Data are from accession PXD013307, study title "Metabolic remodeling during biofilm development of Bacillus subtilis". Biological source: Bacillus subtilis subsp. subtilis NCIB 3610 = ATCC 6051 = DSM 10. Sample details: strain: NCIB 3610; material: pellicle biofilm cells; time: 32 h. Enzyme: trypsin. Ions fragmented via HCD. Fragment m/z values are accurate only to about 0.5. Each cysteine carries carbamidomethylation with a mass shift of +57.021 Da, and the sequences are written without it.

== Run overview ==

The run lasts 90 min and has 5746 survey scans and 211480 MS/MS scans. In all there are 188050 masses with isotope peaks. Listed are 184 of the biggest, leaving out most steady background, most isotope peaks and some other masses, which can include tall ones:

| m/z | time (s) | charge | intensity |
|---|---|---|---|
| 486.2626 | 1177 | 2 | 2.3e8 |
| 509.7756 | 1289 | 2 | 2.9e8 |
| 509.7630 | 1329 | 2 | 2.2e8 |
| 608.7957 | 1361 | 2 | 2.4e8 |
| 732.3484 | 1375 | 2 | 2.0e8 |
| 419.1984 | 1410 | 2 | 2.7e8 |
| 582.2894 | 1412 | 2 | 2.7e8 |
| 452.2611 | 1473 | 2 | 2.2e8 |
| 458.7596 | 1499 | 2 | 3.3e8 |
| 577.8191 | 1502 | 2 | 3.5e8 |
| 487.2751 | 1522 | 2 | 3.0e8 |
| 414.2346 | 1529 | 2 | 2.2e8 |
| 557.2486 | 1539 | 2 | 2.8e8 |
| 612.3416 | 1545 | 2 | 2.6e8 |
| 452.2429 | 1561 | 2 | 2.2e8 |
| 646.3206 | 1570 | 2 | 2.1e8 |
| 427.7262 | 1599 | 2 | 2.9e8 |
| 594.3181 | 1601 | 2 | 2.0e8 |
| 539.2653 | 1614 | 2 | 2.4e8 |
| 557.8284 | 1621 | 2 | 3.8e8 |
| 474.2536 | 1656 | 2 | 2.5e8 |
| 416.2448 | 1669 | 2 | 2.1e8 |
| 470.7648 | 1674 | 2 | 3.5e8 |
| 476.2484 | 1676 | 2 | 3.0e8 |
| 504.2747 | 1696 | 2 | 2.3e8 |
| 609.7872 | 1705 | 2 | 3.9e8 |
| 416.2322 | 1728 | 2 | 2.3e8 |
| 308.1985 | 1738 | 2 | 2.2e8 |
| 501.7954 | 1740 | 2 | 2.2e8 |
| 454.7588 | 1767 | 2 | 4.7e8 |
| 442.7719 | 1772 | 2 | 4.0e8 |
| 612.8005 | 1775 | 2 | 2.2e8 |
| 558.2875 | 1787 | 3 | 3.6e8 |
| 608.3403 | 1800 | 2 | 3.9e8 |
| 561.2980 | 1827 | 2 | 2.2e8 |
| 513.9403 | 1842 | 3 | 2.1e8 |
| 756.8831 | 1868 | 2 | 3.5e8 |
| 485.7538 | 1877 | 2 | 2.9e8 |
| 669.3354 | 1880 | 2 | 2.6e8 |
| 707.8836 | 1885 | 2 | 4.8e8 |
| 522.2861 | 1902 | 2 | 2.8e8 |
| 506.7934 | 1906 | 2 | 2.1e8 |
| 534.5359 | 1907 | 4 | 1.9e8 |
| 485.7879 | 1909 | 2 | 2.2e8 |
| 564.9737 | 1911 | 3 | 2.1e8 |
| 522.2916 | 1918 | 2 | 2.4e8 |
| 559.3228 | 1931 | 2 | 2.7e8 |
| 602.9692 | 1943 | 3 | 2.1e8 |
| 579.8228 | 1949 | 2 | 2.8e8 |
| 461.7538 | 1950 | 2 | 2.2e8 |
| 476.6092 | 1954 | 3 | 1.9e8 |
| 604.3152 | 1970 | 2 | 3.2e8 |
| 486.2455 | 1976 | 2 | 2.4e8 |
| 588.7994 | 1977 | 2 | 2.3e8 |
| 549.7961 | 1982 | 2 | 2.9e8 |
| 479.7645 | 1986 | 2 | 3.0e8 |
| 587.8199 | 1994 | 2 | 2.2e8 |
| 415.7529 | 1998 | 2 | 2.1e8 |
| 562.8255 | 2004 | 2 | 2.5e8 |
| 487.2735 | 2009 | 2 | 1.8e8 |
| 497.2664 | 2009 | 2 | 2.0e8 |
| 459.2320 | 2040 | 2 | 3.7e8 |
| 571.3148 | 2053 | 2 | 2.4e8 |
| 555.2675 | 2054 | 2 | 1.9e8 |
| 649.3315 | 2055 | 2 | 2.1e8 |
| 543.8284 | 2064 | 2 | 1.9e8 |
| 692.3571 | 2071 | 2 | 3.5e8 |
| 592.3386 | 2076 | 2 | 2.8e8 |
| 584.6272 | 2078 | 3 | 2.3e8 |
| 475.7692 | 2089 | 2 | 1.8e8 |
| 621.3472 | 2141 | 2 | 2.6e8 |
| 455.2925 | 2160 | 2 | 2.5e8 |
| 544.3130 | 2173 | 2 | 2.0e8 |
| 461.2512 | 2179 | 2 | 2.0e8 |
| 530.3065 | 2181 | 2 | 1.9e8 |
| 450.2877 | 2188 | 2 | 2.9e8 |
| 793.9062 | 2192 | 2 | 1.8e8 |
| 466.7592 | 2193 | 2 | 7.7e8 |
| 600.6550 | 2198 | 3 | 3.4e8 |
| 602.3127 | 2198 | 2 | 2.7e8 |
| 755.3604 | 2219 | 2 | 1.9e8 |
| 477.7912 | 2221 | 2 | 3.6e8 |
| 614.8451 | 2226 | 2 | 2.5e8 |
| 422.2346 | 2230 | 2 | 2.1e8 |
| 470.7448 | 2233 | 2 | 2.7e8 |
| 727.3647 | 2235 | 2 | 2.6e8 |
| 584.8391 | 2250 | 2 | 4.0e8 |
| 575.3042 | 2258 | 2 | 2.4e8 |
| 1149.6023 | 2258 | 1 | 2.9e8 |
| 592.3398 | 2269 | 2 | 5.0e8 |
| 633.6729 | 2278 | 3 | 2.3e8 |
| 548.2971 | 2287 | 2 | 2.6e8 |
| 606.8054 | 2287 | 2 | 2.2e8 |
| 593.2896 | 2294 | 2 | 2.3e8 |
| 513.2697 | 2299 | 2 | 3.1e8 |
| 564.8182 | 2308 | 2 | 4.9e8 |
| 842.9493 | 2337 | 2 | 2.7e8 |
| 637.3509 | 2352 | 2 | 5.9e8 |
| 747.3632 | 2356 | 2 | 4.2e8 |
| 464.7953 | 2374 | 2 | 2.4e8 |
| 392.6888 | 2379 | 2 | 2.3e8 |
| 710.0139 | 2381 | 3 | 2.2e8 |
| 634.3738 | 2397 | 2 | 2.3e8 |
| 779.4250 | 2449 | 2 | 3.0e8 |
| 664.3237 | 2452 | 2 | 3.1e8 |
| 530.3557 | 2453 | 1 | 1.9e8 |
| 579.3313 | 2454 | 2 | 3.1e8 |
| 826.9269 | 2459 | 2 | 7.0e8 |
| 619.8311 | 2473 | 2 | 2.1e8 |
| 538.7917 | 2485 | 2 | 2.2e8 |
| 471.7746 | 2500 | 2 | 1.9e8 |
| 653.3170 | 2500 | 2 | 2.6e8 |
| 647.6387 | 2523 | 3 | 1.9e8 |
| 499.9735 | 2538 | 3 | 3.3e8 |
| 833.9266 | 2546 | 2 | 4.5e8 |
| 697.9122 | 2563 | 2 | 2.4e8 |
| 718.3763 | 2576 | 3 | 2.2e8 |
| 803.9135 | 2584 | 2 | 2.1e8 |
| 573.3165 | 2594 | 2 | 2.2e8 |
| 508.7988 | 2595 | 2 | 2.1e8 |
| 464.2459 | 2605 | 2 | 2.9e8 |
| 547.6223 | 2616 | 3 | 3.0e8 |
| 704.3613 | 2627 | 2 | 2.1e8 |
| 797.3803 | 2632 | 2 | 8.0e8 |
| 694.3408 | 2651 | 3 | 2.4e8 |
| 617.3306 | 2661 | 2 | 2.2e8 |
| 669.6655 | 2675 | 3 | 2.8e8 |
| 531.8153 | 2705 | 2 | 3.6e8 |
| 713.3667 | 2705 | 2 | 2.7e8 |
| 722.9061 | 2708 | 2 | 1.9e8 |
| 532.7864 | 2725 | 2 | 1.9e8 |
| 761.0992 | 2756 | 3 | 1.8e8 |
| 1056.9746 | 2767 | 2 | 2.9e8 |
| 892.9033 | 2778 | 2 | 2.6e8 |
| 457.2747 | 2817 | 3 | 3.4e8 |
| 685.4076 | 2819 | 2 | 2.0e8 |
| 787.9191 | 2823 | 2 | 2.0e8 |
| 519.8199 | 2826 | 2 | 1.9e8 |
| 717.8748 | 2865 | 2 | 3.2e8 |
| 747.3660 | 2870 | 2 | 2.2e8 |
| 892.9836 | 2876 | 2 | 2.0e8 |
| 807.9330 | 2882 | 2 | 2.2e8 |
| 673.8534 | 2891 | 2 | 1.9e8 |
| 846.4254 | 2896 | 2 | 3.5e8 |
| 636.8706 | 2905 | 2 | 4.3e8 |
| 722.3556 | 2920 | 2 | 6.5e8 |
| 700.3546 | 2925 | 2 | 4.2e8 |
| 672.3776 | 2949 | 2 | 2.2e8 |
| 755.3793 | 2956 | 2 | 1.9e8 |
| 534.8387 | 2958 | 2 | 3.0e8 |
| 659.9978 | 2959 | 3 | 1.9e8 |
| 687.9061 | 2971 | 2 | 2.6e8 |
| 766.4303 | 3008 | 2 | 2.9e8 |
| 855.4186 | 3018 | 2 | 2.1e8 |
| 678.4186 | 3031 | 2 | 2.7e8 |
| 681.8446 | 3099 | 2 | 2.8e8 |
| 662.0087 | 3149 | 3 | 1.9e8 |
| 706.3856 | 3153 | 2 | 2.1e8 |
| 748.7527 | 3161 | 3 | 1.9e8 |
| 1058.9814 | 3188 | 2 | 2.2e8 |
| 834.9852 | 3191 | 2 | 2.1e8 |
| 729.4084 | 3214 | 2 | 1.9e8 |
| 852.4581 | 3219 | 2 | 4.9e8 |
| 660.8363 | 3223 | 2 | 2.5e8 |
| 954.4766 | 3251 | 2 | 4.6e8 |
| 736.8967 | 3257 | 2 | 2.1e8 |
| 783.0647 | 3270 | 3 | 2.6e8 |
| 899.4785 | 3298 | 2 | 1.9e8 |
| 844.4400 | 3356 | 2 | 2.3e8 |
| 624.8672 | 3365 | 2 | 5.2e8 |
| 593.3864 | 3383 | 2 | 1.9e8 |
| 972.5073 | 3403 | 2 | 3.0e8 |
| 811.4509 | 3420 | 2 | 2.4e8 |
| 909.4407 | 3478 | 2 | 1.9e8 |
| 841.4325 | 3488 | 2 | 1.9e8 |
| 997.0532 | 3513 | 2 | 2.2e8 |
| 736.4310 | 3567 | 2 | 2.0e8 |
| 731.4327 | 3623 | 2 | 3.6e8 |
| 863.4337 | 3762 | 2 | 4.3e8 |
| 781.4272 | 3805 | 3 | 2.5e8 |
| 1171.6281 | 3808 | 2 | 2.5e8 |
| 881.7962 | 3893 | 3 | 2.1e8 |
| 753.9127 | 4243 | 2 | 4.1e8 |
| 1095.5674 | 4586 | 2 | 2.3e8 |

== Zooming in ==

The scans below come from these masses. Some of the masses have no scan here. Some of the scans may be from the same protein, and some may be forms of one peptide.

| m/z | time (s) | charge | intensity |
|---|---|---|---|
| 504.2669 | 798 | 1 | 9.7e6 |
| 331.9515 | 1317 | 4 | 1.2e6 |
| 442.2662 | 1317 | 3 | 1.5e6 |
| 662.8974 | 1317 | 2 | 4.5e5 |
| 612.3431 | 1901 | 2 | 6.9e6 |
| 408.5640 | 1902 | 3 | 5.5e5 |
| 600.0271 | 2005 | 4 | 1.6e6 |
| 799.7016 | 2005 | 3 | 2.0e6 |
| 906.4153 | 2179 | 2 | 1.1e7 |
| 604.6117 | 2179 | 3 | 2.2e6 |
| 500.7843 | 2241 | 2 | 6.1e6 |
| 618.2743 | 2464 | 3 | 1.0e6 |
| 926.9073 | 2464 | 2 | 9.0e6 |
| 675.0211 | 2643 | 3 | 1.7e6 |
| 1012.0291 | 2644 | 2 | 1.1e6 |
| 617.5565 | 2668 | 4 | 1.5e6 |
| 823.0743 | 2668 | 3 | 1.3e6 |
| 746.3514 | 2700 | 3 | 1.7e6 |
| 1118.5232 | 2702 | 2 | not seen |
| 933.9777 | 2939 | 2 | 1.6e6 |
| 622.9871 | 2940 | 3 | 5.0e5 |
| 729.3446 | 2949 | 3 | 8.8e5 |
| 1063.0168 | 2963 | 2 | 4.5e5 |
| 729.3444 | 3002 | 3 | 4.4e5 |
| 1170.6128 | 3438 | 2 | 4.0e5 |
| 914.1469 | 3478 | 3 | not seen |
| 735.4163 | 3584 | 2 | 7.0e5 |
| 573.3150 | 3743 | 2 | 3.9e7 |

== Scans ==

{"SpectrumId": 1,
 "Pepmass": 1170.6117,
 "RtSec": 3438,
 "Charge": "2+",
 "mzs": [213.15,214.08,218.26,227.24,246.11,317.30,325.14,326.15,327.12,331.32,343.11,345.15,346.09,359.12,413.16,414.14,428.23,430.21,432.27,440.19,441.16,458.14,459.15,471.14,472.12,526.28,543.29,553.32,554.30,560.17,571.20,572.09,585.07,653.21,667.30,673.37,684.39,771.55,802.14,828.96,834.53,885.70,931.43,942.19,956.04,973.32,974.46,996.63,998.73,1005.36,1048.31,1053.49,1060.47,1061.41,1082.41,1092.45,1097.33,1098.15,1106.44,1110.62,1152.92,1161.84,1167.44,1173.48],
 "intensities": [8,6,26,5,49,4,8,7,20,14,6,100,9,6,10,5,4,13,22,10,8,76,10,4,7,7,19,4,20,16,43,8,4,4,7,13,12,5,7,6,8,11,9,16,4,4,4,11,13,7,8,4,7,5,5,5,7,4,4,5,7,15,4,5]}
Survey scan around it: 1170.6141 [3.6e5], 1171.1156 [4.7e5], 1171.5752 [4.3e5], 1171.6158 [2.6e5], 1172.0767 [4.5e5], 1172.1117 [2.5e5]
Putative peptide: MNVLIISDSHGLEEELQTIAK - secure
Assigned peaks: y2 (218.26), y3 (331.32), y4 (432.27), y5 (560.17), y6 (673.37), y8 (931.43), y9 (1060.47), y10 (1173.48), y15(2+) (828.96), y16(2+) (885.70), y17(2+) (942.19), y18(2+) (998.73), y19(2+) (1048.31), b2 (246.11), b3 (345.15), b4 (458.14), b5 (571.20), b6 (684.39), b7 (771.55), b9 (973.32), b10 (1110.62), b11 (1167.44), b15(2+) (834.53), b3-18 (327.12), b4-18 (440.19), b5-18 (553.32), b5-17 (554.30), b6-17 (667.30), b10-18 (1092.45), a3 (317.30), a4 (430.21), a5 or y5-17 (543.29), prec-18(2+) (1161.84), b4 M+1 (459.15), b5 M+1 (572.09), y9 M+1 (1061.41)

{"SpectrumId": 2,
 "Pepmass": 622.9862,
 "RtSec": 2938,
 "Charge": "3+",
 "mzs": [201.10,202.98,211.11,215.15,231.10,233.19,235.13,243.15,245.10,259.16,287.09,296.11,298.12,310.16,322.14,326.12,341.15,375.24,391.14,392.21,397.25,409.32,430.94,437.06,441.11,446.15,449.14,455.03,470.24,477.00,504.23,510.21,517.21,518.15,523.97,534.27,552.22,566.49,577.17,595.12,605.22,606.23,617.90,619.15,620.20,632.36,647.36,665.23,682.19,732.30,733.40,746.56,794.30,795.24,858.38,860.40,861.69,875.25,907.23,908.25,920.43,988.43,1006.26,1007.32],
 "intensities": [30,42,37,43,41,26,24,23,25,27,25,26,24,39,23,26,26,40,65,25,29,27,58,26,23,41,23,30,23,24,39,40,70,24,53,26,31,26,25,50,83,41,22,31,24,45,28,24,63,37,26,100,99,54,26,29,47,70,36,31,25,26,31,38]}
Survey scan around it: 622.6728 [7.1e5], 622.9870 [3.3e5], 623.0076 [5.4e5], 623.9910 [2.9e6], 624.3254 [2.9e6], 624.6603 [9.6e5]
Putative peptide: TESYAILTLENDAATVR - secure
Assigned peaks: y3 (375.24), y4 (446.15), y5 (517.21), y5(2+) (259.16), y6 (632.36), y7 (746.56), y8 (875.25), y9 (988.43), b2 (231.10), b5 (552.22), b6 (665.23), b5-18 (534.27), b6-18 (647.36), a2 (202.98), y5 M+1 (518.15)

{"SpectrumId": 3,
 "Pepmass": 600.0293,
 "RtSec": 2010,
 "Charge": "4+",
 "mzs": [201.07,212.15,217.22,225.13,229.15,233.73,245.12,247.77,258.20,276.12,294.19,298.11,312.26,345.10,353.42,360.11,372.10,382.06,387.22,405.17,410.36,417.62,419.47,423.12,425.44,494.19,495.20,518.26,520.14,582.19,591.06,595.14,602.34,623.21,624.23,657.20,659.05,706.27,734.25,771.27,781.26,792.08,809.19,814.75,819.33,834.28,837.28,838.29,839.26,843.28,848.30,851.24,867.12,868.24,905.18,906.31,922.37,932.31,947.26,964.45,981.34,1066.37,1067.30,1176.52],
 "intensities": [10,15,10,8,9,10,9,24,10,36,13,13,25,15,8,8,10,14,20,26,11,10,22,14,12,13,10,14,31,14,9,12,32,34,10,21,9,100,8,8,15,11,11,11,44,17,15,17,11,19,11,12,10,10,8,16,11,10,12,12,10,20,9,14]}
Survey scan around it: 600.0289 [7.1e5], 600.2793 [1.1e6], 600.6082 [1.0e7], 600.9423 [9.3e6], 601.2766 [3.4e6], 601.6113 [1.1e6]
Putative peptide: RHEAEVDLMIHCGDSELETR - secure
Assigned peaks: y2 (276.12), y3 (405.17), y4 (518.26), y6 (734.25), y8 (906.31), y9 (1066.37), y10(2+) (602.34), y13(2+) (781.26), y14(2+) (838.29), b2 (294.19), b3 (423.12), b3(2+) (212.15), b4 (494.19), b4(2+) (247.77), b5 (623.21), b5(2+) (312.26), b7 (837.28), b7-18 (819.33), b10-18 (1176.52), a8 (922.37), b5 M+1 (624.23), y9 M+1 (1067.30)

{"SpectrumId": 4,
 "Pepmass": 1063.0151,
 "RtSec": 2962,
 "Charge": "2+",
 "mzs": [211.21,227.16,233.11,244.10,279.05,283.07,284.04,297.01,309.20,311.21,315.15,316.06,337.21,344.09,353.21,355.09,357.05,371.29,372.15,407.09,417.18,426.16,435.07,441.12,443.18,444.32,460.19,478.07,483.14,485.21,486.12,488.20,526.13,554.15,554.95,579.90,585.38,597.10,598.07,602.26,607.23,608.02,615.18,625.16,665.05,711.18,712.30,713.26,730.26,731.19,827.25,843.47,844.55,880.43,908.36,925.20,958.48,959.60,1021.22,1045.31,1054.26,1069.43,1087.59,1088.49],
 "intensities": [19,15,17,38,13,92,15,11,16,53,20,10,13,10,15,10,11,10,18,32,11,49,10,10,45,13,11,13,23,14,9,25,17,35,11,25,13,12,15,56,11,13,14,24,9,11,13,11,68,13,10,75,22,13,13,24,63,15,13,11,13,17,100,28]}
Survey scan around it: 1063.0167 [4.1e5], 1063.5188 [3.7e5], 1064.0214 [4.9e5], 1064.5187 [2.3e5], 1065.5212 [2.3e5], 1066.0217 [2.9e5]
Putative peptide: FYDQAGNEIEDLQNRVTL - secure
Assigned peaks: y2 (233.11), y4 (488.20), y5 (602.26), y6 (730.26), y7 (843.47), y8 (958.48), y9 (1087.59), b2 (311.21), b3 (426.16), b4 (554.15), b5 (625.16), b8 (925.20), b5-18 (607.23), a2 (283.07), a4 (526.13), b8-17 or y16(2+) (908.36), b4 M+1 (554.95), y6 M+1 (731.19), y7 M+1 (844.55), y8 M+1 (959.60), y9 M+1 (1088.49)

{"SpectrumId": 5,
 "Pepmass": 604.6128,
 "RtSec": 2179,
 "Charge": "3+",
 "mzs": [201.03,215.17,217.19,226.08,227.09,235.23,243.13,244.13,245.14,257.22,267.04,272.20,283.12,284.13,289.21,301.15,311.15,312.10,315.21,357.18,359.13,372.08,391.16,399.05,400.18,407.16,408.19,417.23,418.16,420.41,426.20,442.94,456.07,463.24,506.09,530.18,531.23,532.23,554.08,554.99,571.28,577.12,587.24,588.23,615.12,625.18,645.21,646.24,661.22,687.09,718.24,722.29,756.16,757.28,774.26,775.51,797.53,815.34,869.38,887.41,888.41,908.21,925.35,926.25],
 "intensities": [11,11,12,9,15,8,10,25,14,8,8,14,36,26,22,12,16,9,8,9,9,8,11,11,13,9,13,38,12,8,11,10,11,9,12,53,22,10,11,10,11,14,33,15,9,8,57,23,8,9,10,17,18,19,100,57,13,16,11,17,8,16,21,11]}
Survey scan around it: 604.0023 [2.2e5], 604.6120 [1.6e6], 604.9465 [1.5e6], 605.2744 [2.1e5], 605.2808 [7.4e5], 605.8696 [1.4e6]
Relative to scan 4, this peptide measures about 313.20 Da lighter. Recurring here: scan 4's b2, b3, b4, b5 and b8. Shifted by that mass: that scan's y5 to 289.21 (y2 here), y6 to 417.23 (y3 here), y7 to 530.18 (y4 here), y8 to 645.21 (y5 here), y9 to 774.26 (y6 here).
Putative peptide: FYDQAGNEIEDLQNR - secure
Assigned peaks: y2 (289.21), y3 (417.23), y4 (530.18), y5 (645.21), y6 (774.26), y7 (887.41), b2 (311.15), b3 (426.20), b4 (554.08), b5 (625.18), b8 (925.35), b8(2+) (463.24), y3-17 (400.18), y6-17 (757.28), b3-18 (408.19), a2 (283.12), y3 M+1 (418.16), y4 M+1 (531.23), y5 M+1 (646.24), y7 M+1 (888.41), b8 M+1 (926.25)

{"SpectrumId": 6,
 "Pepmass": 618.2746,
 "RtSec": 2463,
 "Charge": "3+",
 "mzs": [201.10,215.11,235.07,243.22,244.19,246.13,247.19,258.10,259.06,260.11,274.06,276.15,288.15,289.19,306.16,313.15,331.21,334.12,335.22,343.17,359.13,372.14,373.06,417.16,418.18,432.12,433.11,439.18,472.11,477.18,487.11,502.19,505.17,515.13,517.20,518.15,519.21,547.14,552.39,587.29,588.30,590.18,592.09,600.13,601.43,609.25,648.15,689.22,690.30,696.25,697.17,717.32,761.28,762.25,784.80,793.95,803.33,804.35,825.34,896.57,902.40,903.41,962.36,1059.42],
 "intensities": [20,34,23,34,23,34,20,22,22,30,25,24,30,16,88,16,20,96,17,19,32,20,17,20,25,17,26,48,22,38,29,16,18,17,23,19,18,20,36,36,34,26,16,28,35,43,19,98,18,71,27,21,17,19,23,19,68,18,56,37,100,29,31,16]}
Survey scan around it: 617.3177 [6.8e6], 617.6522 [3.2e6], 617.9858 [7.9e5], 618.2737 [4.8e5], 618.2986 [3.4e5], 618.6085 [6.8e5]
Putative peptide: LEEDFCYAESGLYTR - secure
Assigned peaks: y2 (276.15), y3 (439.18), y4 (552.39), y5 (609.25), y6 (696.25), y7 (825.34), y8 (896.57), y9 (1059.42), b2 (243.22), b3 (372.14), b4 (487.11), b8(2+) (515.13), y2-18 (258.10), y2-17 (259.06), a2 (215.11), y6 M+1 (697.17)

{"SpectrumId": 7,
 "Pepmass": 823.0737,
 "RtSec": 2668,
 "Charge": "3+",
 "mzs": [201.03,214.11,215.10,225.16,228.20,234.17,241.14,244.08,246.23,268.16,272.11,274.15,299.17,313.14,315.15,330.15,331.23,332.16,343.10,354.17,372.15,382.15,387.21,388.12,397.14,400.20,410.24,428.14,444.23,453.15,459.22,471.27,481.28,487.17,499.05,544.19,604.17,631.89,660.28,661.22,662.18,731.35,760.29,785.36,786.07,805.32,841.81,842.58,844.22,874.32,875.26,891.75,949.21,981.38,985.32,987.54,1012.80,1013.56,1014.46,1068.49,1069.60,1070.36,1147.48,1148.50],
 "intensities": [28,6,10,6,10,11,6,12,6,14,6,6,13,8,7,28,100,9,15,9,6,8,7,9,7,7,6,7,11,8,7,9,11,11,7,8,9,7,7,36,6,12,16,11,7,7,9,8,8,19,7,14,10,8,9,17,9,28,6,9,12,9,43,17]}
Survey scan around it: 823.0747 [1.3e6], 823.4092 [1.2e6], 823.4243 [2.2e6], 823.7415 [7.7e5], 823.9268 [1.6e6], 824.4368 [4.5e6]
Putative peptide: AEELGADVICFGHSHIAGSEVLR - secure
Assigned peaks: y3 (387.21), y6 (660.28), y7 (731.35), y9 (981.38), y10 (1068.49), y15(2+) (841.81), y16(2+) (891.75), y17(2+) (949.21), y19(2+) (1012.80), y20(2+) (1069.60), b2 (201.03), b3 (330.15), b22(2+) (1147.48), b8 or y14(2+) (785.36)

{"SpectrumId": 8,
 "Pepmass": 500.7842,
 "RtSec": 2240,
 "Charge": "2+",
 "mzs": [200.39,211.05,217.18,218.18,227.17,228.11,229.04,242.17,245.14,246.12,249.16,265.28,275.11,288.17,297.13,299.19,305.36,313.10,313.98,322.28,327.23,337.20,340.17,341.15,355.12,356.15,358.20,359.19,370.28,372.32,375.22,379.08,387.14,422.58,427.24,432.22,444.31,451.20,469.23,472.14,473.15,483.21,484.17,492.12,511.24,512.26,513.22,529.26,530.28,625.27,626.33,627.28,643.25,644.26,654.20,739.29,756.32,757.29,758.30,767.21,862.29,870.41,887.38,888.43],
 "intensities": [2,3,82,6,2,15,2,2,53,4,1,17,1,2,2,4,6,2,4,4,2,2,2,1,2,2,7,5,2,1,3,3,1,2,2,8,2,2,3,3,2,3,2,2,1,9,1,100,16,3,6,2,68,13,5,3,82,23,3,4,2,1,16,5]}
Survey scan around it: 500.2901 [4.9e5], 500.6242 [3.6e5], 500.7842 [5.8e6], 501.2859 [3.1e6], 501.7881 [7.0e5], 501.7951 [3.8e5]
Putative peptide: LMINPGSIR - secure
Assigned peaks: y2 (288.17), y3 (375.22), y4 (432.22), y5 (529.26), y5(2+) (265.28), y6 (643.25), y6(2+) (322.28), y7 (756.32), y8 (887.38), b2 (245.14), b4 (472.14), y5-17 (512.26), y6-18 (625.27), y7-17 (739.29), b2-18 (227.17), b2-17 (228.11), a2 (217.18), y5-17 M+1 (513.22), y5 M+1 (530.28), y6 M+1 (644.26), y7 M+1 (757.29), y8 M+1 (888.43)

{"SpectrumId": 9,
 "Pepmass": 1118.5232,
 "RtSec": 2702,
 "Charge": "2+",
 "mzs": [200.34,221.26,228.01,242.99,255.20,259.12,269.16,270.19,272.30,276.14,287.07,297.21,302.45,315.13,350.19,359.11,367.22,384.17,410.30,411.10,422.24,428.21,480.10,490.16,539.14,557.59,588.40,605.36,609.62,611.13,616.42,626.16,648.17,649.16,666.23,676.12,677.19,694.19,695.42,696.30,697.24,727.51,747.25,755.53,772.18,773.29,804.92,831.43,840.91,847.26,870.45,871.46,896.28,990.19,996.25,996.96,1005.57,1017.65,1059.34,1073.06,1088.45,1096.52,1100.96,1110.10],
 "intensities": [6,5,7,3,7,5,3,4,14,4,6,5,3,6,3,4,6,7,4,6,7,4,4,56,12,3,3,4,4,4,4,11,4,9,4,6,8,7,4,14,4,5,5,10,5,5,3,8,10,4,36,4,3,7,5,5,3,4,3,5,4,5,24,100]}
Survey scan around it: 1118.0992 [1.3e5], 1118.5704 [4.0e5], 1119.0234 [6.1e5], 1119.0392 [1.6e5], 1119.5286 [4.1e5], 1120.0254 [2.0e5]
Relative to scan 6, this peptide measures about 383.23 Da heavier. The peaks in common include scan 6's y2, y6, y8 and y9. Shifted by that mass: scan 6's b2 to 626.16 (b5 here), b3 to 755.53 (b6 here), b4 to 870.45 (b7 here).
Putative peptide: NIRLEEDFCYAESGLYTR - secure
Assigned peaks: y2 (276.14), y6 (696.30), y8 (896.28), y9 (1059.34), b2 (228.01), b3 (384.17), b5 (626.16), b6 (755.53), b7 (870.45), y2-17 (259.12), y3-17 (422.24), b3-17 (367.22), b4-17 (480.10), y6 M+1 (697.24), b7 M+1 (871.46)

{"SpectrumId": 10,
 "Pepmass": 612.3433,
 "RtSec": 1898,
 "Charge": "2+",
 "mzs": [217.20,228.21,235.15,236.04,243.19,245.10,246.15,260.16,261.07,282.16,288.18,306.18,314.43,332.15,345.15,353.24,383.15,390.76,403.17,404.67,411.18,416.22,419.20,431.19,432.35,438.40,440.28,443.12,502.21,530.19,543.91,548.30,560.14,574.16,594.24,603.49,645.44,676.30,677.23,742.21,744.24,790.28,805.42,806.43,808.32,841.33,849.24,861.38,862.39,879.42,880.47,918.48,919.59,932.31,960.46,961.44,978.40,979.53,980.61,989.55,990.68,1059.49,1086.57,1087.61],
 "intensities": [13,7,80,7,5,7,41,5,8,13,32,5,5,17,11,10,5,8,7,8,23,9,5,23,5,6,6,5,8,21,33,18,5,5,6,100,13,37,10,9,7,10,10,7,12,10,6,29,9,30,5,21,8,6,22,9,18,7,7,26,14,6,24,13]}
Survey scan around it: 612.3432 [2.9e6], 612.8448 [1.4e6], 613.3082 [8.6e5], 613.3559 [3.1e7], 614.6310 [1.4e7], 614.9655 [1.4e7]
Putative peptide: HPALEPYAVVK - secure
Assigned peaks: y2 (246.15), y3 (345.15), y4 (416.22), y6 (676.30), y7 (805.42), y7(2+) (403.17), y8 (918.48), y9 (989.55), y10 (1086.57), y10(2+) (543.91), b2 (235.15), b3 (306.18), b4 (419.20), b5 (548.30), b6 (645.44), b7 (808.32), b7(2+) (404.67), b8 (879.42), b9 (978.40), y2-18 (228.21), b2-18 (217.20), b3-18 (288.18), b5-18 (530.19), b7-18 (790.28), b8-18 (861.38), b9-18 (960.46), b10-18 (1059.49), prec-18(2+) (603.49), y6 M+1 (677.23), b8-18 M+1 (862.39), b8 M+1 (880.47), y8 M+1 (919.59), b9-18 M+1 (961.44), b9 M+1 (979.53), y9 M+1 (990.68), y10 M+1 (1087.61)

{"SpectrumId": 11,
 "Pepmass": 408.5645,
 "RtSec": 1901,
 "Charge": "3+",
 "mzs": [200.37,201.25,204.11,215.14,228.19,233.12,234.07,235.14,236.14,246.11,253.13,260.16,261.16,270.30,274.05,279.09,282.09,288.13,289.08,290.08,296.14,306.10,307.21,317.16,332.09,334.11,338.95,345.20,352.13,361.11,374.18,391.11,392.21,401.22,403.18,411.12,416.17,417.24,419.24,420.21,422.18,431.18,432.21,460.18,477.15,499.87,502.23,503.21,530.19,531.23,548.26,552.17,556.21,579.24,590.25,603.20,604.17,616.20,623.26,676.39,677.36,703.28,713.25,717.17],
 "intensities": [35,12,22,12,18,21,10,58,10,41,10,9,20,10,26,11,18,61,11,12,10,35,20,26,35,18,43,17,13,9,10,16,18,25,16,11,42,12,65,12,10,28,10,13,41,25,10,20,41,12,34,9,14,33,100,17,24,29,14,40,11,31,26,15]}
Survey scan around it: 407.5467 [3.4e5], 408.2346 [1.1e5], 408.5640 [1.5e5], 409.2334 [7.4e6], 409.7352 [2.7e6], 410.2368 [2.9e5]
Same neutral mass as scan 10, at another charge and at about the same time. Recurring here: scan 10's b2, b3, b4, b5, y2, y3, y4 and y6.
Putative peptide: HPALEPYAVVK - secure
Assigned peaks: y2 (246.11), y3 (345.20), y4 (416.17), y5 (579.24), y5(2+) (290.08), y6 (676.39), y6(2+) (338.95), b2 (235.14), b3 (306.10), b4 (419.24), b5 (548.26), b3-18 (288.13), b4-18 (401.22), y4 M+1 (417.24), b4 M+1 (420.21), y6 M+1 (677.36)

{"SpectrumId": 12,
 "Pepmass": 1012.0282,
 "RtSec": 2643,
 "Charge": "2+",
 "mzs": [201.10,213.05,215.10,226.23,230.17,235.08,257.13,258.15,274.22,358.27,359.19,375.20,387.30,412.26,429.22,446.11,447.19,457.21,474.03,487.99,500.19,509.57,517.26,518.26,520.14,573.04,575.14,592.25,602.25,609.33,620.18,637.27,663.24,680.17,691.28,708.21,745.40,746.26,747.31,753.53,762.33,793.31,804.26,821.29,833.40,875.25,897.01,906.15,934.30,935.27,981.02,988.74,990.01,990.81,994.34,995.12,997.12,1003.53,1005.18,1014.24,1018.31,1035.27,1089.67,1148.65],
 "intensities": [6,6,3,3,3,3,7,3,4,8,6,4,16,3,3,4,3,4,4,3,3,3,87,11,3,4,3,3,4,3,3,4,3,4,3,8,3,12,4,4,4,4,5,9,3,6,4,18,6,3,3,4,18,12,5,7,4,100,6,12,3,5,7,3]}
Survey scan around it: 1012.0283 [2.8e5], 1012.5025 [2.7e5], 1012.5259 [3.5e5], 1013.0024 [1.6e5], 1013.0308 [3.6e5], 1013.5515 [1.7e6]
Compared with scan 2, the neutral mass is about 156.11 Da heavier. Recurring here: that scan's y3, y5, y7 and y8. Shifted by that mass: that scan's b2 to 387.30 (b3 here), b5 to 708.21 (b6 here), b6 to 821.29 (b7 here).
Putative peptide: RTESYAILTLENDAATVR - secure
Assigned peaks: y2 (274.22), y3 (375.20), y5 (517.26), y7 (746.26), y8 (875.25), b3 (387.30), b4 (474.03), b5 (637.27), b6 (708.21), b7 (821.29), b8 (934.30), b10 (1148.65), y2-17 (257.13), y4-17 (429.22), y5-17 (500.19), b4-17 (457.21), b5-17 (620.18), b6-17 (691.28), b7-17 (804.26), b9-17 (1018.31), a2 (230.17), a5 (609.33), a6 (680.17), a7 (793.31), a8 (906.15), y5 M+1 (518.26), y7 M+1 (747.31), b8 M+1 (935.27)

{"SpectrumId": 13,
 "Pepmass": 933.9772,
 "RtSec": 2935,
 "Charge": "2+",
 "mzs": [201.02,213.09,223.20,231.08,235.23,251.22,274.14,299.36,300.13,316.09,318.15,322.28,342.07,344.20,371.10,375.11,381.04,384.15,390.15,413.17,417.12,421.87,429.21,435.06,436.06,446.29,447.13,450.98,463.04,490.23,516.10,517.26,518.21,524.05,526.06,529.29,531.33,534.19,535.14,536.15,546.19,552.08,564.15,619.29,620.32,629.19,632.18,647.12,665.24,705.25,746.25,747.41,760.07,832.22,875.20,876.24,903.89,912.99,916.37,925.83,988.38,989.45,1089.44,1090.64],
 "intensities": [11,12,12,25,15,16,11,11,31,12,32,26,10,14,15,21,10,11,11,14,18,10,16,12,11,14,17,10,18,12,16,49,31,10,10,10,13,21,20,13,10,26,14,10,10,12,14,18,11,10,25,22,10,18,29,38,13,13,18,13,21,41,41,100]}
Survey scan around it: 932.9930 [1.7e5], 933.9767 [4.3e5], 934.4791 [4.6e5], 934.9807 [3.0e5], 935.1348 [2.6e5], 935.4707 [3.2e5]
Same neutral mass as scan 2, in a different charge state and at about the same time. Recurring here: scan 2's b6, y3, y4, y5, y6, y7, y8 and y9.
Putative peptide: TESYAILTLENDAATVR - secure
Assigned peaks: y2 (274.14), y3 (375.11), y4 (446.29), y5 (517.26), y6 (632.18), y7 (746.25), y8 (875.20), y9 (988.38), y10 (1089.44), b2 (231.08), b3 (318.15), b5 (552.08), b6 (665.24), b3-18 (300.13), b4-18 (463.04), b5-18 (534.19), b6-18 (647.12), a5 (524.05)

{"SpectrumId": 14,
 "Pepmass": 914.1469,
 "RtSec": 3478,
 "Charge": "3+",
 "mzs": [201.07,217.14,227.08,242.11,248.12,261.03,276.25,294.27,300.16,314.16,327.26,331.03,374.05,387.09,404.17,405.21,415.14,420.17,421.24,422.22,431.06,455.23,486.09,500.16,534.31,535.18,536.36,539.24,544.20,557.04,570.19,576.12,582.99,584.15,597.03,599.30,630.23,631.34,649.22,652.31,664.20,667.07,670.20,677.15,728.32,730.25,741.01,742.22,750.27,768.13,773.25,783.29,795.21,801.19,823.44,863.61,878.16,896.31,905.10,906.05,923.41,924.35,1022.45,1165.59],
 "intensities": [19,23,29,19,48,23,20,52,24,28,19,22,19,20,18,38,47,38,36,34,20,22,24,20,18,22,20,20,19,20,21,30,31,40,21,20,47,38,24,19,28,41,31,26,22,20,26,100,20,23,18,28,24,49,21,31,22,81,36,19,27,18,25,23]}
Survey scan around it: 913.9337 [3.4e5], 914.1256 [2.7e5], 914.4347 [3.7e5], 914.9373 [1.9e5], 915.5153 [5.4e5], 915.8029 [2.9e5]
Putative peptide: no reliable match

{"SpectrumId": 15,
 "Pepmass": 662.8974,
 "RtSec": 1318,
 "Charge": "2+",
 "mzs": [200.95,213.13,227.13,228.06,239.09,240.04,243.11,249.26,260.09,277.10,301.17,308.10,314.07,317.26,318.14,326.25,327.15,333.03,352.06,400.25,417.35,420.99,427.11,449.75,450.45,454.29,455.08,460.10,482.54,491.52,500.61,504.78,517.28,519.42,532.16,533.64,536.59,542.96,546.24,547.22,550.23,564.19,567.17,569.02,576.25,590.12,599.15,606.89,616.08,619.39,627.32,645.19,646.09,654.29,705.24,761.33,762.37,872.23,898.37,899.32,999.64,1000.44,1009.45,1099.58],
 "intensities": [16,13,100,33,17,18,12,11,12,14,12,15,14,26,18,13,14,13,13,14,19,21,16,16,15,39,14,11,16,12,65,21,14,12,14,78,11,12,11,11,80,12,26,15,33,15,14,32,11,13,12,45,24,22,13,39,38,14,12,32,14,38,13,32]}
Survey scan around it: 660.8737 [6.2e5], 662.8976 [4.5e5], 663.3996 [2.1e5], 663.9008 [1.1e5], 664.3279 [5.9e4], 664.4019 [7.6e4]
Putative peptide: ILVTHGHLHGIK - secure
Assigned peaks: y2 (260.09), y3 (317.26), y4 (454.29), y5 (567.17), y7 (761.33), y8 (898.37), y8(2+) (449.75), y9 (999.64), y9(2+) (500.61), b2 (227.13), b3 (326.25), b4 (427.11), b5 (564.19), y2-17 (243.11), b3-18 (308.10), b5-18 (546.24), y10(2+) or y5-17 (550.23)

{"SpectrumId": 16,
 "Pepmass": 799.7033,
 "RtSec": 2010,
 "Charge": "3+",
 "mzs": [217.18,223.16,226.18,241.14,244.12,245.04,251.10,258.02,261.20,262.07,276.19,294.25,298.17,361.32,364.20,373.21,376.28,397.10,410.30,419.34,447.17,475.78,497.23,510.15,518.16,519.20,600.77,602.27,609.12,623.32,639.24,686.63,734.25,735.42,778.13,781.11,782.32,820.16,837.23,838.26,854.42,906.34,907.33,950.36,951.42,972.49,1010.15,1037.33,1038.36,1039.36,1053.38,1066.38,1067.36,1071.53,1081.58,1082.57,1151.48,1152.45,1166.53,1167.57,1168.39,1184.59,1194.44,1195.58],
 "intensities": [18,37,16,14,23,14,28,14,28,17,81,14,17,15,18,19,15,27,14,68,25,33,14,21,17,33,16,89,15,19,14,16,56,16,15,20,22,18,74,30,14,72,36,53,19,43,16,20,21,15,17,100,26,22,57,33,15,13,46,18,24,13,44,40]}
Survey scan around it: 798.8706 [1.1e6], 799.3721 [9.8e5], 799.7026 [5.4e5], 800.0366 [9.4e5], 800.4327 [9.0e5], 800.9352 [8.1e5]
Same neutral mass as scan 3, at another charge and at about the same time. The peaks in common include that scan's b7, y2, y4, y6, y8, y9, y10(2+) and y13(2+).
Putative peptide: RHEAEVDLMIHCGDSELETR - secure
Assigned peaks: y2 (276.19), y4 (518.16), y6 (734.25), y8 (906.34), y9 (1066.38), y10(2+) (602.27), y13(2+) (781.11), b2 (294.25), b5 (623.32), b7 (837.23), b7(2+) (419.34), b8 (950.36), b8(2+) (475.78), b9 (1081.58), b10 (1194.44), y2-18 (258.02), y6 M+1 (735.42), y8 M+1 (907.33), b8 M+1 (951.42), y9 M+1 (1067.36), b9 M+1 (1082.57), b10 M+1 (1195.58)

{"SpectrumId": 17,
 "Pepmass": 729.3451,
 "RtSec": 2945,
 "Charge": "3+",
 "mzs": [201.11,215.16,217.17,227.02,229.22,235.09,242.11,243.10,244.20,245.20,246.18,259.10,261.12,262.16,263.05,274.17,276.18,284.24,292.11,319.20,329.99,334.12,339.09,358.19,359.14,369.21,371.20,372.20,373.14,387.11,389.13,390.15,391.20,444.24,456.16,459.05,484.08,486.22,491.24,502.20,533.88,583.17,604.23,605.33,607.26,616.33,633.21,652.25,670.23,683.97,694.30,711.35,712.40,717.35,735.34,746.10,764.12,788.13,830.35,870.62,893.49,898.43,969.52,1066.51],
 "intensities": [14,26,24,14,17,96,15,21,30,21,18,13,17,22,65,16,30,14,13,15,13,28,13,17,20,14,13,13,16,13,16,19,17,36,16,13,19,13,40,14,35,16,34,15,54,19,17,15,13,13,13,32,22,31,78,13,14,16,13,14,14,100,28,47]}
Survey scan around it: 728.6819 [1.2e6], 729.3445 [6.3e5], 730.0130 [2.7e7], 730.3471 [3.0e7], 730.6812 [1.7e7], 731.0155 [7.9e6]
Putative peptide: GNCDFAGDFKDELLLTAGSR - probable
Assigned peaks: y2 (262.16), y3 (319.20), y4 (390.15), y5 (491.24), y6 (604.23), y7 (717.35), y7(2+) (359.14), y8 (830.35), y16(2+) (870.62), b13(2+) (735.34), y4-17 (373.14), y6 M+1 (605.33)

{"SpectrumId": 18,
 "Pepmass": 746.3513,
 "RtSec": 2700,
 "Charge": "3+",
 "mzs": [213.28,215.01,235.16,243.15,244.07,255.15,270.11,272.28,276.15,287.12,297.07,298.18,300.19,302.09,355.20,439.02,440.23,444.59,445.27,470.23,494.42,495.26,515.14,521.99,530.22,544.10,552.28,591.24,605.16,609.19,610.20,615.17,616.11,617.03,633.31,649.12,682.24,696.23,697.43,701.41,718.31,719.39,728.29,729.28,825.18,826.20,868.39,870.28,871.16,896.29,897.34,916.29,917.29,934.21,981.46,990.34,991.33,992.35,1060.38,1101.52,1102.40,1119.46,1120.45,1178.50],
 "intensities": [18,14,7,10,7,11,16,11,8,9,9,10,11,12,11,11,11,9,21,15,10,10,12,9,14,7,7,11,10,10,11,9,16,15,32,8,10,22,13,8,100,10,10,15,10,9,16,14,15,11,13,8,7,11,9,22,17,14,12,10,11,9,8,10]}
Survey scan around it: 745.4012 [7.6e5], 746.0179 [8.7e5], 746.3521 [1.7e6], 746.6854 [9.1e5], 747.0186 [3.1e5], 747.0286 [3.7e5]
Putative peptide: NIRLEEDFCYAESGLYTR picked at isotope +1 - favoured; else N[+0.9840]IRLEEDFCYAESGLYTR - outside chance
Assigned peaks, assuming the first: y2 (276.15), y3 (439.02), y4 (552.28), y5 (609.19), y6 (696.23), y7 (825.18), y8 (896.29), y9(2+) (530.22), y10(2+) (610.20), y5-18 (591.24), b7 or y14(2+) (870.28), y6 M+1 (697.43)

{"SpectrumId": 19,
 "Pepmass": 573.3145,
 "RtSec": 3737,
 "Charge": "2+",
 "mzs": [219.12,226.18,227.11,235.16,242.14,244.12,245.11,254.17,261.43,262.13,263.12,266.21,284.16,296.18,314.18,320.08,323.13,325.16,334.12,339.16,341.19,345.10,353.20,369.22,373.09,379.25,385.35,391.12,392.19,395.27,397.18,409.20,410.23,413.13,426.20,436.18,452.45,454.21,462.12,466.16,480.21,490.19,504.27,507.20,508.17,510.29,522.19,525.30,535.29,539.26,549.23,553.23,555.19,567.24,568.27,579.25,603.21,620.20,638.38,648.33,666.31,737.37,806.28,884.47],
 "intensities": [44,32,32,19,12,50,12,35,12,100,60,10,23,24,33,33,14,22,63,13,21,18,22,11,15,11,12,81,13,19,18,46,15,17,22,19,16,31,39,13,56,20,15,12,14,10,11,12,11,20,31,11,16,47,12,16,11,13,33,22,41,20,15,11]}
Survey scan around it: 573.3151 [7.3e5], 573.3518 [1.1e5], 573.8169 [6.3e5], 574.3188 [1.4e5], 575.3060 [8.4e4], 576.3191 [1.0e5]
Putative peptide: GPVSLLVAFDGA - secure
Assigned peaks: y3 (262.13), y4 (409.20), y5 (480.21), y6 (579.25), b3 (254.17), b4 (341.19), b5 (454.21), b6 (567.24), b7 (666.31), b8 (737.37), b9 (884.47), b4-18 (323.13), b5-18 (436.18), b7-18 (648.33), a3 (226.18), a5 (426.20), y4 M+1 (410.23), b6 M+1 (568.27)

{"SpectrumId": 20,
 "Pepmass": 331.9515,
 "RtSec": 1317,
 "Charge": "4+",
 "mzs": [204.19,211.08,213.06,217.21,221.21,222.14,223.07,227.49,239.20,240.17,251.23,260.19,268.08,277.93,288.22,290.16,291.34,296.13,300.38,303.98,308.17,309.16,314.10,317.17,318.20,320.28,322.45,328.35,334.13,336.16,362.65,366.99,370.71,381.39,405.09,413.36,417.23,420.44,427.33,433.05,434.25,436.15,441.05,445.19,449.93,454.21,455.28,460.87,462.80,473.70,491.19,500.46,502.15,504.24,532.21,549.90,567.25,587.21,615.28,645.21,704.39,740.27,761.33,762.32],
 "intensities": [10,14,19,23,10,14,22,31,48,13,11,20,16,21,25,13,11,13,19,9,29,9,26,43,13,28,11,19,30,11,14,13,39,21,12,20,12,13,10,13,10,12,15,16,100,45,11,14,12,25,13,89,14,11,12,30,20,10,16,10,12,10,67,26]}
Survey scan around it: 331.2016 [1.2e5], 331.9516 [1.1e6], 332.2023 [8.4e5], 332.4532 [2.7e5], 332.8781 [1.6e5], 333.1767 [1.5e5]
The same neutral mass as scan 15, at another charge and at about the same time. Shared peaks include that scan's y2, y3, y4, y5, y7, y8(2+) and y9(2+).
Putative peptide: ILVTHGHLHGIK - secure
Assigned peaks: y2 (260.19), y3 (317.17), y4 (454.21), y4(2+) (227.49), y5 (567.25), y6 (704.39), y7 (761.33), y7(2+) (381.39), y8(2+) (449.93), y9(2+) (500.46), y9(3+) (334.13), y10(2+) (549.90), b3-18 (308.17), b7-18(2+) (370.71), b4 or b8-18(2+) (427.33), y4 M+1 (455.28), y7 M+1 (762.32)

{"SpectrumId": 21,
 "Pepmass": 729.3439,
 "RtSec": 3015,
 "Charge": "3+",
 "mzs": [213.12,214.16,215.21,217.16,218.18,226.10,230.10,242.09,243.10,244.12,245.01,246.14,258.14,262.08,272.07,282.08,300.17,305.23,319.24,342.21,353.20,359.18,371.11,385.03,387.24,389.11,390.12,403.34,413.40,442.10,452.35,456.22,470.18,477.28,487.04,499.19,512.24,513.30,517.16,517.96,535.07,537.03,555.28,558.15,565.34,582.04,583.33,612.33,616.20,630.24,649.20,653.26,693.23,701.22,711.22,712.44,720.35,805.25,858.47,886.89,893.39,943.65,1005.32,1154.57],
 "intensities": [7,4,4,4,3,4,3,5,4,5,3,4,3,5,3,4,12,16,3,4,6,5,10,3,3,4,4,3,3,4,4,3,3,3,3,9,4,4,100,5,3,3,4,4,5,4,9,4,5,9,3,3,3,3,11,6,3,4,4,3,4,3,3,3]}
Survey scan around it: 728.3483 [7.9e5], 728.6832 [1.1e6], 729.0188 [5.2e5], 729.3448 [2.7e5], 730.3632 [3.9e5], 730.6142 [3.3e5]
Putative peptide: GNCDFAGDFKDELLLTAGSR - uncertain
Assigned peaks: y2 (262.08), y3 (319.24), y2-18 (244.12)

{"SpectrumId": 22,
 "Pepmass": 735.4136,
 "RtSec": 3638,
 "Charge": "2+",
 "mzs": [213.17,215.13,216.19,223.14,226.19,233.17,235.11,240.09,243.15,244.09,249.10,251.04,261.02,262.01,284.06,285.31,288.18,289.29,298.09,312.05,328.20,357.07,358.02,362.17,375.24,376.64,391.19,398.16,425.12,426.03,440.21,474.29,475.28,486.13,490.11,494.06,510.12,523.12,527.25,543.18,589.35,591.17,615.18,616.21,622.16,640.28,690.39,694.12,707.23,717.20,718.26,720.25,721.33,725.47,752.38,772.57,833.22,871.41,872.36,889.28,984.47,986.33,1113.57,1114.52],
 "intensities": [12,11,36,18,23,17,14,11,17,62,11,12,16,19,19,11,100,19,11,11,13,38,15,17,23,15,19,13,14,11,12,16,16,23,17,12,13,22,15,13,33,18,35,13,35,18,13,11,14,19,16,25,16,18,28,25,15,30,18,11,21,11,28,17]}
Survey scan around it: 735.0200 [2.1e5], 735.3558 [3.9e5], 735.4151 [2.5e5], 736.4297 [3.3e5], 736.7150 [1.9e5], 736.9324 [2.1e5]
Putative peptide: NEIEIVANIVLDK - secure
Assigned peaks: y2 (262.01), y3 (375.24), y4 (474.29), y8 (871.41), y9 (984.47), y10 (1113.57), b2 (244.09), b3 (357.07), b4 (486.13), a2 (216.19), y8 M+1 (872.36), y10 M+1 (1114.52)

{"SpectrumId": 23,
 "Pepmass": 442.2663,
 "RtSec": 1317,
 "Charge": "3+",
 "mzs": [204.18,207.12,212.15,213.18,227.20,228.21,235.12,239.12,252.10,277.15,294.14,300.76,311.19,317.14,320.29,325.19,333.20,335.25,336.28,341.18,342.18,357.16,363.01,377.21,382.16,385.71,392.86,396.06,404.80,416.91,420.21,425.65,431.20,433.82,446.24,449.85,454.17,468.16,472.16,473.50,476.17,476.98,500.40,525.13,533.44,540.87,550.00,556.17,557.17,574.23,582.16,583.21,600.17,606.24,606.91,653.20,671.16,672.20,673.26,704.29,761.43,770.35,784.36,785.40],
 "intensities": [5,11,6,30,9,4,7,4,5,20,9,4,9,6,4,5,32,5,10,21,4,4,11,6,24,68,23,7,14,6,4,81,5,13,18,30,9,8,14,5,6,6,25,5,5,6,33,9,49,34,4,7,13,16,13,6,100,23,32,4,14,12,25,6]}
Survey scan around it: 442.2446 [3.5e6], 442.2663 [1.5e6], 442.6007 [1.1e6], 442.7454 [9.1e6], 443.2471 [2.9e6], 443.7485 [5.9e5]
Same neutral mass as scan 20, at another charge and at about the same time. Shared peaks include scan 20's y3, y4, y6, y7, y8(2+), y9(2+) and y10(2+).
Putative peptide: ILVTHGHLHGIK - probable
Assigned peaks: y3 (317.14), y4 (454.17), y6 (704.29), y7 (761.43), y8(2+) (449.85), y9(2+) (500.40), y10(2+) (550.00), y11(2+) (606.24), y11(3+) (404.80), b2 (227.20), b6(2+) (311.19), b10(2+) (533.44)

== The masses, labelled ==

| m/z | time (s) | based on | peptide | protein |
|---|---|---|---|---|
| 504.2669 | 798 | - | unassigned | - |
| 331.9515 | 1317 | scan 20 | ILVTHGHLHGIK | ysnB |
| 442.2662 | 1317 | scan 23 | ILVTHGHLHGIK | ysnB |
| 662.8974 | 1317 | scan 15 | ILVTHGHLHGIK | ysnB |
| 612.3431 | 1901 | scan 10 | HPALEPYAVVK | ysnB |
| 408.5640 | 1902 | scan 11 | HPALEPYAVVK | ysnB |
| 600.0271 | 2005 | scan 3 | RHEAEVDLMIHCGDSELETR | ysnB |
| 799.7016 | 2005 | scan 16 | RHEAEVDLMIHCGDSELETR | ysnB |
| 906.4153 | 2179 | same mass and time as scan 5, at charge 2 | FYDQAGNEIEDLQNR | ysnB |
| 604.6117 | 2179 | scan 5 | FYDQAGNEIEDLQNR | ysnB |
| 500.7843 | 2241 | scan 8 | LMINPGSIR | ysnB |
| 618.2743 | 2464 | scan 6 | LEEDFCYAESGLYTR | cypX |
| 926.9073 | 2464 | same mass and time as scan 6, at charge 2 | LEEDFCYAESGLYTR | cypX |
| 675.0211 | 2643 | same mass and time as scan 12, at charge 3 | RTESYAILTLENDAATVR | ysnB |
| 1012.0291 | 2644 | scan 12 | RTESYAILTLENDAATVR | ysnB |
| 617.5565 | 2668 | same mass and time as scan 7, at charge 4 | AEELGADVICFGHSHIAGSEVLR | ysnB |
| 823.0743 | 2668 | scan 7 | AEELGADVICFGHSHIAGSEVLR | ysnB |
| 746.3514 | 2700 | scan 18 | NIRLEEDFCYAESGLYTR picked at isotope +1 (uncertain) | cypX |
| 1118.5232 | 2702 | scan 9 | NIRLEEDFCYAESGLYTR | cypX |
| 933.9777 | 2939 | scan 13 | TESYAILTLENDAATVR | ysnB |
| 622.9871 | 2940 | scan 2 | TESYAILTLENDAATVR | ysnB |
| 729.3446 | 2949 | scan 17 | GNCDFAGDFKDELLLTAGSR | ysnB |
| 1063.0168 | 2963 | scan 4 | FYDQAGNEIEDLQNRVTL | ysnB |
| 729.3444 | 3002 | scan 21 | GNCDFAGDFKDELLLTAGSR (uncertain) | ysnB, if the peptide is right |
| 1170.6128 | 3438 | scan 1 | MNVLIISDSHGLEEELQTIAK | ysnB |
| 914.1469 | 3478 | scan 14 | unassigned | - |
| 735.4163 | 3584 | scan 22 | NEIEIVANIVLDK | cypX |
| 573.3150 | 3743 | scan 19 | GPVSLLVAFDGA | cypX |

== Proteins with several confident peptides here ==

- Scans 1, 2, 3, 4, 5, 7, 8, 10, 11, 12, 13, 15, 16, 17, 20 and 23: 11 peptides of Probable metallophosphoesterase YsnB (ysnB, P94559). These scans cover residues 1-72, 74-85, 95-117, 120-128 and 134-169 of its 169 residues. Scan 21 may belong here too.
- Scans 6, 9, 18, 19 and 22: 4 peptides of Pulcherriminic acid synthase (cypX, O34926). These scans cover residues 361-373 and 376-405 of its 405 residues.